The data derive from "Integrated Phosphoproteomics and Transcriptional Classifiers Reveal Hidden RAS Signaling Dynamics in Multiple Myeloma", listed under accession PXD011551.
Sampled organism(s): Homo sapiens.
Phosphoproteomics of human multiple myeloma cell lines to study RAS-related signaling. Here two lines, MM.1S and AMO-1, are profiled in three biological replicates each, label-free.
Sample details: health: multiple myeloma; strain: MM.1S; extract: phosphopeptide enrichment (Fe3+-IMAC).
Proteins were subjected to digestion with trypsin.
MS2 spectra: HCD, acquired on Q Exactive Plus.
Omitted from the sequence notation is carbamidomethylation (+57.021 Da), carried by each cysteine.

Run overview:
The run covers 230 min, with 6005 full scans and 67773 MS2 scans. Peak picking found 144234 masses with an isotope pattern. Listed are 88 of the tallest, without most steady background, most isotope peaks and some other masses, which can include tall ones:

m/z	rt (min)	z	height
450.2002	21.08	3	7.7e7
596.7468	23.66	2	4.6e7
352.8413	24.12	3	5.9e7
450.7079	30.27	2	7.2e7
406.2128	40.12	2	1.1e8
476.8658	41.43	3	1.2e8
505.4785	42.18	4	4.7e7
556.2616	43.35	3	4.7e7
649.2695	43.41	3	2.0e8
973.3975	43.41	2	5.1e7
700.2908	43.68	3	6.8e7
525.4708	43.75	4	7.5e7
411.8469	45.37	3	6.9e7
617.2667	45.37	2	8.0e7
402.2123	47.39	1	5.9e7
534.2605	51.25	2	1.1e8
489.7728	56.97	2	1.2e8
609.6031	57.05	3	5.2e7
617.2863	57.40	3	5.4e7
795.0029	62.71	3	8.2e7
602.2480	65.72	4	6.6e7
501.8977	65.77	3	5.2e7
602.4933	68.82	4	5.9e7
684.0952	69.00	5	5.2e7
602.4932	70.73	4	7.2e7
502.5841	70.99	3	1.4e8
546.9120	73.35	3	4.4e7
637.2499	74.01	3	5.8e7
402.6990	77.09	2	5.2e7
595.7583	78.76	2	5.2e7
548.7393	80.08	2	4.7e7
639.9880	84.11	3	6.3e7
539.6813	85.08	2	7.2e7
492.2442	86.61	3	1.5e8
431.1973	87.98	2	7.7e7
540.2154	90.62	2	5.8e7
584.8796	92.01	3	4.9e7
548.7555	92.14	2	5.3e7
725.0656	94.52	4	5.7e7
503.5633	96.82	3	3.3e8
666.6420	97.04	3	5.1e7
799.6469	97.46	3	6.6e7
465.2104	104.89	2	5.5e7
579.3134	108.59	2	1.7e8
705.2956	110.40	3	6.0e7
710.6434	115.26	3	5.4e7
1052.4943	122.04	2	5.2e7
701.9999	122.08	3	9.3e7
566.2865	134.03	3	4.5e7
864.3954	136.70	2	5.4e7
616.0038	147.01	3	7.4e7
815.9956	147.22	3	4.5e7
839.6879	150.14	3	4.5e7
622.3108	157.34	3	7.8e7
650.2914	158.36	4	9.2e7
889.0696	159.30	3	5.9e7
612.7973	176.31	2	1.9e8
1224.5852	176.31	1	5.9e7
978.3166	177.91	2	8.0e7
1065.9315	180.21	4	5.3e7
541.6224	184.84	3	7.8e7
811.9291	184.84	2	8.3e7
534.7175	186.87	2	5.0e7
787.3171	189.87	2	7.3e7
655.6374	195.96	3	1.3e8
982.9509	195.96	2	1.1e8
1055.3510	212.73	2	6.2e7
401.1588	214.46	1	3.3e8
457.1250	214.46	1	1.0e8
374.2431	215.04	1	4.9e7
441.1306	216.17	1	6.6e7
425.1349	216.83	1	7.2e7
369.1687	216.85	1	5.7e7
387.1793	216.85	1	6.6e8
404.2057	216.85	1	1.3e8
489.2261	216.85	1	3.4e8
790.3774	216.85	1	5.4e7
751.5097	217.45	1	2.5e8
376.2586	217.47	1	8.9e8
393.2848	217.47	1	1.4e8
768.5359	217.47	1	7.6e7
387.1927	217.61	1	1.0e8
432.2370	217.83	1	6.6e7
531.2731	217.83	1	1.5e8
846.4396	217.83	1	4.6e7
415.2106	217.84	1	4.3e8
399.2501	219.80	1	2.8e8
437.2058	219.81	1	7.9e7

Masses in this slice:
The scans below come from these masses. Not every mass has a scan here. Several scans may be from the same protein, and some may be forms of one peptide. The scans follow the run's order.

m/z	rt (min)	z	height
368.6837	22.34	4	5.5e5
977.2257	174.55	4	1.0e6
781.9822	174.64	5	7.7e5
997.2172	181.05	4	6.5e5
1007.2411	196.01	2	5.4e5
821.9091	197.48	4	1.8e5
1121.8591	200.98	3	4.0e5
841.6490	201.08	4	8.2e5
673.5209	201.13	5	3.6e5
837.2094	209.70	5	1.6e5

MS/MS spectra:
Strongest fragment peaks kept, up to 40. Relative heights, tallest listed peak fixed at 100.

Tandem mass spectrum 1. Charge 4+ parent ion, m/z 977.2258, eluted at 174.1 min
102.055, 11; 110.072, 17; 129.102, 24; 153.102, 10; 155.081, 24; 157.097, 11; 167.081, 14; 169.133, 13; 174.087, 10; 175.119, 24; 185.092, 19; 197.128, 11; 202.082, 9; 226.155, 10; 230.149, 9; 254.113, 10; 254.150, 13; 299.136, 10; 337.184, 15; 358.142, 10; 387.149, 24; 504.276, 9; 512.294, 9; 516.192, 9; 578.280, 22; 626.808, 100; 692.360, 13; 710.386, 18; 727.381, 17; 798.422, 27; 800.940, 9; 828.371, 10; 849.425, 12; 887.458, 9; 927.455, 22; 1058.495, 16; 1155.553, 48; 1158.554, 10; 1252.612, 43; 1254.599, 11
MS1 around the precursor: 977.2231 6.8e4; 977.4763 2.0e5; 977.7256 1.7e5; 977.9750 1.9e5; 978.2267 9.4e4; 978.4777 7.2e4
Interpreted peaks: y(1) +R (175.119), y(4) +SHL (512.294), y(6) +SQ (727.381), y(7) +A (798.422), y(8) +E (927.455), y(9) +M (1058.495), y(10) +P (1155.553), y(10)(2+) (578.280), y(11) +P (1252.612), y(11)(2+) (626.808), b(2) +NS (202.082), b(3) +P (299.136), b(10) (1158.554), b(15)(2+) (849.425), b(7)-H3PO4 (710.386), b(24)-NH3(2+) (1254.599), a(2) (174.087), int(GV-CO) (129.102), int(PG) (155.081), int(GV) (157.097), int(SP-H2O) (167.081), int(PV-CO) (169.133), int(SP) (185.092), int(PV) (197.128), int(TK) (230.149), int(PGV) (254.150), int(PME) (358.142), int(PSSD) (387.149), int(PSSDE) (516.192), imm. E (102.055), imm. H (110.072)
Proposed sequence: NSPVTKT[+79.9663]PPRDLPTIPGVTSPSSDEPPMEASQSHLR (tentative, 40%) / NSPVTKTPPRDLPTIPGVTS[+79.9663]PSSDEPPMEASQSHLR (speculative, 15%) / NSPVT[+79.9663]KTPPRDLPTIPGVTSPSSDEPPMEASQSHLR (speculative, 10%) / NSPVTKTPPRDLPT[+79.9663]IPGVTSPSSDEPPMEASQSHLR (speculative, 5%)
Too few site-determining ions to place the modification firmly.

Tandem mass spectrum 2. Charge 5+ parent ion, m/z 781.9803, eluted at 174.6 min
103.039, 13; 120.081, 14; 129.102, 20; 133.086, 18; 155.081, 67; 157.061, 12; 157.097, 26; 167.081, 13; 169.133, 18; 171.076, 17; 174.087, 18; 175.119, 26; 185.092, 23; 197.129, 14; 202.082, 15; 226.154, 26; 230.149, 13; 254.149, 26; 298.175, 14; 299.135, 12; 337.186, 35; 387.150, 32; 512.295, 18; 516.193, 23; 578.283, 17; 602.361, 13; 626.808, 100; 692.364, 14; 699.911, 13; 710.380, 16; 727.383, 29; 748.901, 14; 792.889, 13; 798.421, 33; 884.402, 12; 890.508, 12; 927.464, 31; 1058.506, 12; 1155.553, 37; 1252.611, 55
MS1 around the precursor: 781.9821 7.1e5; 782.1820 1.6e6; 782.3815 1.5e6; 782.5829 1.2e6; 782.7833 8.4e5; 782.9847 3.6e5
Interpreted peaks: y(1) +R (175.119), y(4) +SHL (512.295), y(6) +SQ (727.383), y(7) +A (798.421), y(8) +E (927.464), y(9) +M (1058.506), y(10) +P (1155.553), y(10)(2+) (578.283), y(11) +P (1252.611), y(11)(2+) (626.808), y(16)(2+) (884.402), b(2) +NS (202.082), b(3) +P (299.135), b(14)(2+) (792.889), b(7)-H3PO4 (710.380), a(2) (174.087), int(GV-CO) (129.102), int(PG) (155.081), int(GV) (157.097), int(SP-H2O) (167.081), int(PV-CO) (169.133), int(SP) (185.092), int(PV) (197.129), int(TK) (230.149), int(PGV) (254.149), int(PVT) (298.175), int(PSSD) (387.150), int(PSSDE) (516.193)
Proposed sequence: NSPVTKT[+79.9663]PPRDLPTIPGVTSPSSDEPPMEASQSHLR (tentative, 45%) / NSPVTKTPPRDLPTIPGVTS[+79.9663]PSSDEPPMEASQSHLR (speculative, 15%) / NSPVT[+79.9663]KTPPRDLPTIPGVTSPSSDEPPMEASQSHLR (speculative, 10%) / NSPVTKTPPRDLPT[+79.9663]IPGVTSPSSDEPPMEASQSHLR (speculative, 10%)
Too few site-determining ions to place the modification firmly.

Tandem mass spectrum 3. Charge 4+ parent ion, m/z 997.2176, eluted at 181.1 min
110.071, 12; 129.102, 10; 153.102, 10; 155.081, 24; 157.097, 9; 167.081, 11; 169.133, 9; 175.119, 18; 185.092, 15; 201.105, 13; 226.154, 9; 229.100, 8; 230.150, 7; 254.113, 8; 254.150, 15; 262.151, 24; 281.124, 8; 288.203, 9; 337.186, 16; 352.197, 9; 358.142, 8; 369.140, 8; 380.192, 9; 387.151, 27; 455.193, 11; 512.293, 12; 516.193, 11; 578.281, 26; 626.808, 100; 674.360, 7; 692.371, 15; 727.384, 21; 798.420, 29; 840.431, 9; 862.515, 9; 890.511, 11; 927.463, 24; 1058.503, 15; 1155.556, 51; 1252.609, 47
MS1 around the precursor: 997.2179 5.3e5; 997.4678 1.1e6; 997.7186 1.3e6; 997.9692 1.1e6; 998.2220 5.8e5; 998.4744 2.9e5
Interpreted peaks: y(1) +R (175.119), y(2) +L (288.203), y(4) +SH (512.293), y(6) +SQ (727.384), y(7) +A (798.420), y(8) +E (927.463), y(9) +M (1058.503), y(10) +P (1155.556), y(10)(2+) (578.281), y(11) +P (1252.609), y(11)(2+) (626.808), b(3)-H3PO4 (281.124), b(4)-H3PO4 (380.192), b(15)-H3PO4(2+) (840.431), int(GV-CO) (129.102), int(PG) (155.081), int(GV) (157.097), int(SP-H2O) (167.081), int(SP) (185.092), int(PM-CO) (201.105), int(PM) (229.100), int(TK) (230.150), int(PGV) (254.150), int(PME) (358.142), int(PSSD) (387.151), int(EPPM) (455.193), int(PSSDE) (516.193), imm. H (110.071)
Proposed sequence: NS[+79.9663]PVTKT[+79.9663]PPRDLPTIPGVTSPSSDEPPMEASQSHLR (tentative, 40%) / NS[+79.9663]PVTKTPPRDLPT[+79.9663]IPGVTSPSSDEPPMEASQSHLR (speculative, 10%) / NS[+79.9663]PVTKTPPRDLPTIPGVTS[+79.9663]PSSDEPPMEASQSHLR (speculative, 10%) / NS[+79.9663]PVT[+79.9663]KTPPRDLPTIPGVTSPSSDEPPMEASQSHLR (speculative, 10%)
Too few site-determining ions to place the modification firmly.

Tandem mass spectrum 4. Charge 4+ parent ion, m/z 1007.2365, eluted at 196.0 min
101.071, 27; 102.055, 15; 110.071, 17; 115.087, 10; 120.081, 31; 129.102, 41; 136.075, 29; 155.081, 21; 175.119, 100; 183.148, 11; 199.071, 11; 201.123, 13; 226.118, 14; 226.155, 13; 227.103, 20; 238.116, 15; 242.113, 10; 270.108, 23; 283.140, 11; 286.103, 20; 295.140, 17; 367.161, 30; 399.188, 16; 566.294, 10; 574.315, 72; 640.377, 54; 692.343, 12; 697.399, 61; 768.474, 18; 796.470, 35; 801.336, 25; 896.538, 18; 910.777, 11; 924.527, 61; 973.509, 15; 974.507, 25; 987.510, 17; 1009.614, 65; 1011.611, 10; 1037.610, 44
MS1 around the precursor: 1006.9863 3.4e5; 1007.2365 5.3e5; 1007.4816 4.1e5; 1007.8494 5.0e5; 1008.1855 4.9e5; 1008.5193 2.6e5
Interpreted peaks: none
Proposed sequence: no confident match

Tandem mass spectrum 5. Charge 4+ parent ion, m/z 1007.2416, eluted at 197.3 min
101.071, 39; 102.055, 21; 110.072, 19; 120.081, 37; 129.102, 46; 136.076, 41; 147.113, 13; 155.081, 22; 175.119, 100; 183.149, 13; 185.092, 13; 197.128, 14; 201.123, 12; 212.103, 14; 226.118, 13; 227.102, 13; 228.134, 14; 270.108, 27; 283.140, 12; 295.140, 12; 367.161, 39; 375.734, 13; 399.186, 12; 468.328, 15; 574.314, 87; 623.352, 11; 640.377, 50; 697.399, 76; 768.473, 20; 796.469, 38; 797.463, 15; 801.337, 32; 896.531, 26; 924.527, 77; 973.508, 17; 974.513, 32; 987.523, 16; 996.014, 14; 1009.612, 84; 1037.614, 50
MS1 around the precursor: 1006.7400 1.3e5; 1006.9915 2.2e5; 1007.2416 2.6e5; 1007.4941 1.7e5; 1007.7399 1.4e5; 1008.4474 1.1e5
Interpreted peaks: y(1) +R (175.119), y(10)(2+) (574.314), b(4) (468.328), b(6) +GD (640.377), b(7) +G (697.399), b(8) +V (796.469), b(9) +Q (924.527), b(10) +L (1037.614), y(19)-H3PO4(2+) (996.014), b(2)-NH3(2+) (120.081), b(6)-NH3 (623.352), a(8) (768.473), a(9) (896.531), a(10) (1009.612), int(PG) (155.081), int(PGG) (212.103), int(VQ) (228.134), int(PGD) (270.108), int(PPGD) (367.161), imm. Q (101.071), imm. Y (136.076)
Proposed sequence: RVVLGDGVQLPPGDYSTT[+79.9663]PGGTLFSTT[+79.9663]PGGTRIIYDR picked at isotope +2 (speculative, 15%) / RVVLGDGVQLPPGDYSTT[+79.9663]PGGTLFS[+79.9663]TTPGGTRIIYDR picked at isotope +2 (speculative, 15%) / RVVLGDGVQLPPGDYS[+79.9663]TTPGGTLFSTT[+79.9663]PGGTRIIYDR picked at isotope +2 (speculative, 10%) / RVVLGDGVQLPPGDYSTT[+79.9663]PGGT[+79.9663]LFSTTPGGTRIIYDR picked at isotope +2 (speculative, 5%)
Too few site-determining ions to place the modification firmly.

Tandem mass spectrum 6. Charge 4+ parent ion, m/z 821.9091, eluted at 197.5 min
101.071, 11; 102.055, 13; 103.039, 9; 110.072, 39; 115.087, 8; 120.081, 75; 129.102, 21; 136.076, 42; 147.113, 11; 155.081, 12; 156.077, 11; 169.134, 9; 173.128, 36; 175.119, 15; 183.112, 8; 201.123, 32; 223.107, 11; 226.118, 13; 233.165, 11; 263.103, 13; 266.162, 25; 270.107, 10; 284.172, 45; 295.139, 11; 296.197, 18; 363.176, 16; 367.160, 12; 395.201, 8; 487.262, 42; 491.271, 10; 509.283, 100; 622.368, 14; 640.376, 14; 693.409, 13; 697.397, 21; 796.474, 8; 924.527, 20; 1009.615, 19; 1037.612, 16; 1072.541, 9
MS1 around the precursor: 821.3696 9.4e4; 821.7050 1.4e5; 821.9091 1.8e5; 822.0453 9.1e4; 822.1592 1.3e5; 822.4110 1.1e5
Interpreted peaks: y(1) +R (175.119), y(5) (487.262), b(6) (640.376), b(7) +G (697.397), b(8) +V (796.474), b(9) +Q (924.527), b(10) +L (1037.612), b(2)-NH3(2+) (120.081), b(6)-H2O (622.368), a(10) (1009.615), int(PGD) (270.107), int(PPGD) (367.160), imm. Q (101.071), imm. Y (136.076)
Proposed sequence: RVVLGDGVQLPPGDYSTTPGGTLFSTT[+79.9663]PGGTR picked at isotope +1 (speculative, 15%) / RVVLGDGVQLPPGDYSTTPGGTLFS[+79.9663]TTPGGTR picked at isotope +1 (speculative, 15%) / RVVLGDGVQLPPGDY[+79.9663]STTPGGTLFSTTPGGTR picked at isotope +1 (speculative, 10%) / RVVLGDGVQLPPGDYSTT[+79.9663]PGGTLFSTTPGGTR picked at isotope +1 (speculative, 5%)
Too few site-determining ions to place the modification firmly.

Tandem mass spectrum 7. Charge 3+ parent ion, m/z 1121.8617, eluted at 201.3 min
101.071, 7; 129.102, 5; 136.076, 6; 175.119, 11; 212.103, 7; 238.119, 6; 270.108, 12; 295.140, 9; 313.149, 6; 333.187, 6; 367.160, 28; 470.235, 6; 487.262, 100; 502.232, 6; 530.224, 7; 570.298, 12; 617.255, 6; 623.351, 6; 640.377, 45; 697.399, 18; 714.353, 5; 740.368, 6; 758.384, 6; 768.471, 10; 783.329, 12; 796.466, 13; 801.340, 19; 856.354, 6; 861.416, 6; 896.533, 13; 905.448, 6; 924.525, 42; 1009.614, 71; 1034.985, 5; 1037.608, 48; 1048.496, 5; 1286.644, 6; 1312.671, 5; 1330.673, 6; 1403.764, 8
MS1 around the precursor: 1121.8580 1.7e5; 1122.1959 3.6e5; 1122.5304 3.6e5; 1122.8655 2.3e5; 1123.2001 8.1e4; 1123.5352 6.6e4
Interpreted peaks: y(1) +R (175.119), y(3) +GT (333.187), y(5) +PG (487.262), y(8) +STT[+79.9663] (856.354), b(6) (640.377), b(7) +G (697.399), b(8) +V (796.466), b(9) +Q (924.525), b(10) +L (1037.608), b(14) (1403.764), y(5)-NH3 (470.235), y(6)-H3PO4 (570.298), y(8)-H3PO4 (758.384), y(9)-H3PO4 (905.448), y(14)-H3PO4 (1330.673), b(6)-NH3 (623.351), a(8) (768.471), a(9) (896.533), a(10) (1009.614), int(PGG) (212.103), int(PGD) (270.108), int(PGGT) (313.149), int(PPGD) (367.160), int(PPGDY) (530.224), int(PPGDYS) (617.255), imm. Q (101.071), imm. Y (136.076)
Proposed sequence: RVVLGDGVQLPPGDYSTT[+79.9663]PGGTLFSTT[+79.9663]PGGTR (speculative, 35%) / RVVLGDGVQLPPGDYS[+79.9663]TTPGGTLFSTT[+79.9663]PGGTR (speculative, 15%) / RVVLGDGVQLPPGDY[+79.9663]STTPGGTLFSTT[+79.9663]PGGTR (speculative, 10%) / RVVLGDGVQLPPGDYST[+79.9663]TPGGTLFSTT[+79.9663]PGGTR (speculative, 10%)
Too few site-determining ions to place the modification firmly.

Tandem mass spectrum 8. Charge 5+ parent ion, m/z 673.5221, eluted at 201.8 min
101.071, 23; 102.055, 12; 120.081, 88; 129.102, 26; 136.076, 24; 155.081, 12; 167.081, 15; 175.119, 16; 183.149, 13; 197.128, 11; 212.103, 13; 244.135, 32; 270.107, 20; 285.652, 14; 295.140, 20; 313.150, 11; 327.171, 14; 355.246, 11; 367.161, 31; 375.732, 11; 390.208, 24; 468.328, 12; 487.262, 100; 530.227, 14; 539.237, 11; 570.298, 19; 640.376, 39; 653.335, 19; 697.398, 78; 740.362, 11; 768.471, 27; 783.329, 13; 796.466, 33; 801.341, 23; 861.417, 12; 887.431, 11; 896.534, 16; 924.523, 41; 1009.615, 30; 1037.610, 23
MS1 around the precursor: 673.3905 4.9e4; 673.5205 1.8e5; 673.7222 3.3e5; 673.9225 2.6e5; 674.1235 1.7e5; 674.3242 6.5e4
Interpreted peaks: y(1) +R (175.119), y(4) +GGT (390.208), y(5) +P (487.262), y(5)(2+) (244.135), b(3) +RVV (355.246), b(4) +L (468.328), b(6) +GD (640.376), b(7) +G (697.398), b(8) +V (796.466), b(9) +Q (924.523), b(10) +L (1037.610), y(6)-H3PO4 (570.298), y(6)-H3PO4(2+) (285.652), b(2)-NH3(2+) (120.081), a(8) (768.471), a(9) (896.534), a(10) (1009.615), int(PG) (155.081), int(PGG) (212.103), int(PGD) (270.107), int(TPGG) (313.150), int(PPGD) (367.161), int(PPGDY) (530.227), imm. Q (101.071), imm. Y (136.076)
Proposed sequence: RVVLGDGVQLPPGDYSTTPGGTLFS[+79.9663]TT[+79.9663]PGGTR (speculative, 25%) / RVVLGDGVQLPPGDYSTT[+79.9663]PGGTLFSTT[+79.9663]PGGTR (speculative, 20%) / RVVLGDGVQLPPGDYSTTPGGT[+79.9663]LFSTT[+79.9663]PGGTR (speculative, 10%) / RVVLGDGVQLPPGDYS[+79.9663]TTPGGTLFSTT[+79.9663]PGGTR (speculative, 10%)
Too few site-determining ions to place the modification firmly.

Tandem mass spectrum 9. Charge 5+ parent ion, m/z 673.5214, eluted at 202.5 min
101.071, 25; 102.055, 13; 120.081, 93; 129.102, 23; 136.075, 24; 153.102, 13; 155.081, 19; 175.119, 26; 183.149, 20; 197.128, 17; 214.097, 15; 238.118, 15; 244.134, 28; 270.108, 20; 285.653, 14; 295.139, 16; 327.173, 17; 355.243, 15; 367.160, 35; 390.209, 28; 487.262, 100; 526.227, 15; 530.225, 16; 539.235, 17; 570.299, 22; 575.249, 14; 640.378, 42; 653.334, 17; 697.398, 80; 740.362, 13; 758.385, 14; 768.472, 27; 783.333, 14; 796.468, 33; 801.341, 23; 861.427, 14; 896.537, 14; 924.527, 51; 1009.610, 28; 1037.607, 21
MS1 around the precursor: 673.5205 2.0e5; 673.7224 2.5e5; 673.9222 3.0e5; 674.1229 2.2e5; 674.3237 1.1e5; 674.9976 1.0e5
Interpreted peaks: y(1) +R (175.119), y(4) +GGT (390.209), y(5) +P (487.262), y(5)(2+) (244.134), b(3) +RVV (355.243), b(6) +LGD (640.378), b(7) +G (697.398), b(8) +V (796.468), b(9) +Q (924.527), b(10) +L (1037.607), y(6)-H3PO4 (570.299), y(6)-H3PO4(2+) (285.653), y(8)-H3PO4 (758.385), b(2)-NH3(2+) (120.081), a(8) (768.472), a(9) (896.537), a(10) (1009.610), int(PG) (155.081), int(PGD) (270.108), int(PPGD) (367.160), int(PPGDY) (530.225), imm. Q (101.071), imm. Y (136.075)
Proposed sequence: RVVLGDGVQLPPGDYSTT[+79.9663]PGGTLFSTT[+79.9663]PGGTR (speculative, 35%) / RVVLGDGVQLPPGDYSTTPGGT[+79.9663]LFSTT[+79.9663]PGGTR (speculative, 15%) / RVVLGDGVQLPPGDYS[+79.9663]TTPGGTLFSTT[+79.9663]PGGTR (speculative, 15%) / RVVLGDGVQLPPGDYST[+79.9663]TPGGTLFSTT[+79.9663]PGGTR (speculative, 10%)
Too few site-determining ions to place the modification firmly.

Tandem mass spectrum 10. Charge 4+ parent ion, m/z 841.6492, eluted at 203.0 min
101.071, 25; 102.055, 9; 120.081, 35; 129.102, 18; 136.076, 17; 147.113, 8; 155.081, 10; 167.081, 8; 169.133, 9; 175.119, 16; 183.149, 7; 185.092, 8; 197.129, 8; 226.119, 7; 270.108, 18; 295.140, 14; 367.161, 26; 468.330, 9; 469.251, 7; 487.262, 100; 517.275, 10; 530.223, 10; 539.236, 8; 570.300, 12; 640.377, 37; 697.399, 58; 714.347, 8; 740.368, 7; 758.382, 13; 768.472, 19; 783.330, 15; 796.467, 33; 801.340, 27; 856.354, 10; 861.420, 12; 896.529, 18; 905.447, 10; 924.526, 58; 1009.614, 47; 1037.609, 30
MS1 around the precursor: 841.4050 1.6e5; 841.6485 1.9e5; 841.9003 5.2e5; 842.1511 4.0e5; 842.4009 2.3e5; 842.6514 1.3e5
Interpreted peaks: y(1) +R (175.119), y(5) (487.262), y(8) +STT[+79.9663] (856.354), b(4) (468.330), b(6) +GD (640.377), b(7) +G (697.399), b(8) +V (796.467), b(9) +Q (924.526), b(10) +L (1037.609), y(5)-H2O (469.251), y(6)-H3PO4 (570.300), y(8)-H3PO4 (758.382), y(9)-H3PO4 (905.447), b(2)-NH3(2+) (120.081), a(8) (768.472), a(9) (896.529), a(10) (1009.614), int(PG) (155.081), int(PGD) (270.108), int(PPGD) (367.161), int(PPGDY) (530.223), imm. Q (101.071), imm. Y (136.076)
Proposed sequence: RVVLGDGVQLPPGDYSTT[+79.9663]PGGTLFSTT[+79.9663]PGGTR (speculative, 30%) / RVVLGDGVQLPPGDYS[+79.9663]TTPGGTLFSTT[+79.9663]PGGTR (speculative, 15%) / RVVLGDGVQLPPGDYSTTPGGT[+79.9663]LFSTT[+79.9663]PGGTR (speculative, 15%) / RVVLGDGVQLPPGDY[+79.9663]STTPGGTLFSTT[+79.9663]PGGTR (speculative, 10%)
Too few site-determining ions to place the modification firmly.

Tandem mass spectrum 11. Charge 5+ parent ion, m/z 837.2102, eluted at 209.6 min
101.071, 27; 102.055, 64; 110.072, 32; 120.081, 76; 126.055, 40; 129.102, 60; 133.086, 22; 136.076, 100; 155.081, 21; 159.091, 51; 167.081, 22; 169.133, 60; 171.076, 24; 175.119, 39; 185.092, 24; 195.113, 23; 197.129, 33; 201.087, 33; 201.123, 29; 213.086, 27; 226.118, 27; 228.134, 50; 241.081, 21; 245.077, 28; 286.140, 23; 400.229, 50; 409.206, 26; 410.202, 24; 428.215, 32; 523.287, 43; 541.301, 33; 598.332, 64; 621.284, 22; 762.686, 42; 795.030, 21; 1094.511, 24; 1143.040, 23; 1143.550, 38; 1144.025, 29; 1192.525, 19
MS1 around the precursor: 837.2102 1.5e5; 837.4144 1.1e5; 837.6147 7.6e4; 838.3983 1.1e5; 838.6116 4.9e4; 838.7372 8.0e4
Interpreted peaks: y(1) +R (175.119), y(3) +PQ (400.229), y(5) +PT (598.332), y(20)(3+) (762.686), y(21)(3+) +P (795.030), b(2) +EA (201.087), b(4) +LN (428.215), b(5) +I (541.301), y(20)-H3PO4(2+) (1094.511), y(21)-H3PO4(2+) (1143.040), b(4)-H2O (410.202), b(5)-H2O (523.287), a(1) (102.055), int(IGD) (286.140), imm. Q (101.071), imm. H (110.072), imm. W (159.091), y(21)-H3PO4(2+) 13C (1143.550)
Proposed sequence: EALNIIGDISTSTVSTPVPPPVDDTWLQSASSHS[+79.9663]PTPQR picked at isotope +1 (speculative, 25%) / EALNIIGDISTSTVSTPVPPPVDDTWLQSAS[+79.9663]SHSPTPQR picked at isotope +1 (speculative, 5%) / EALNIIGDISTSTVSTPVPPPVDDTWLQS[+79.9663]ASSHSPTPQR picked at isotope +1 (speculative, 5%) / EALNIIGDISTSTVSTPVPPPVDDTWLQSASS[+79.9663]HSPTPQR picked at isotope +1 (speculative, 5%)
Too few site-determining ions to place the modification firmly.

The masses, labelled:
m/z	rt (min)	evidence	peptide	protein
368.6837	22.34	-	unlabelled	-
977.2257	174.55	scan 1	NSPVTKT[+79.9663]PPRDLPTIPGVTSPSSDEPPMEASQSHLR (only a guess)	EIF4EBP1, if the peptide is right
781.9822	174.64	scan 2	NSPVTKT[+79.9663]PPRDLPTIPGVTSPSSDEPPMEASQSHLR (site uncertain)	EIF4EBP1
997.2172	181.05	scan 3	NS[+79.9663]PVTKT[+79.9663]PPRDLPTIPGVTSPSSDEPPMEASQSHLR (only a guess)	EIF4EBP1, if the peptide is right
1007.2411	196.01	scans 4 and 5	RVVLGDGVQLPPGDYSTT[+79.9663]PGGTLFSTT[+79.9663]PGGTRIIYDR picked at isotope +2 (only a guess)	EIF4EBP1, if the peptide is right
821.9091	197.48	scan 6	RVVLGDGVQLPPGDYSTTPGGTLFSTT[+79.9663]PGGTR picked at isotope +1 (only a guess)	EIF4EBP1, if the peptide is right
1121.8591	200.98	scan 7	RVVLGDGVQLPPGDYSTT[+79.9663]PGGTLFSTT[+79.9663]PGGTR (only a guess)	EIF4EBP1, if the peptide is right
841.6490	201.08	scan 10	RVVLGDGVQLPPGDYSTT[+79.9663]PGGTLFSTT[+79.9663]PGGTR (only a guess)	EIF4EBP1, if the peptide is right
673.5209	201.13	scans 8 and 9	RVVLGDGVQLPPGDYSTT[+79.9663]PGGTLFSTT[+79.9663]PGGTR (only a guess)	EIF4EBP1, if the peptide is right
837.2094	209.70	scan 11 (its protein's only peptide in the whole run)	EALNIIGDISTSTVSTPVPPPVDDTWLQSASSHS[+79.9663]PTPQR picked at isotope +1 (only a guess)	DNM2, if the peptide is right (rests on one peptide)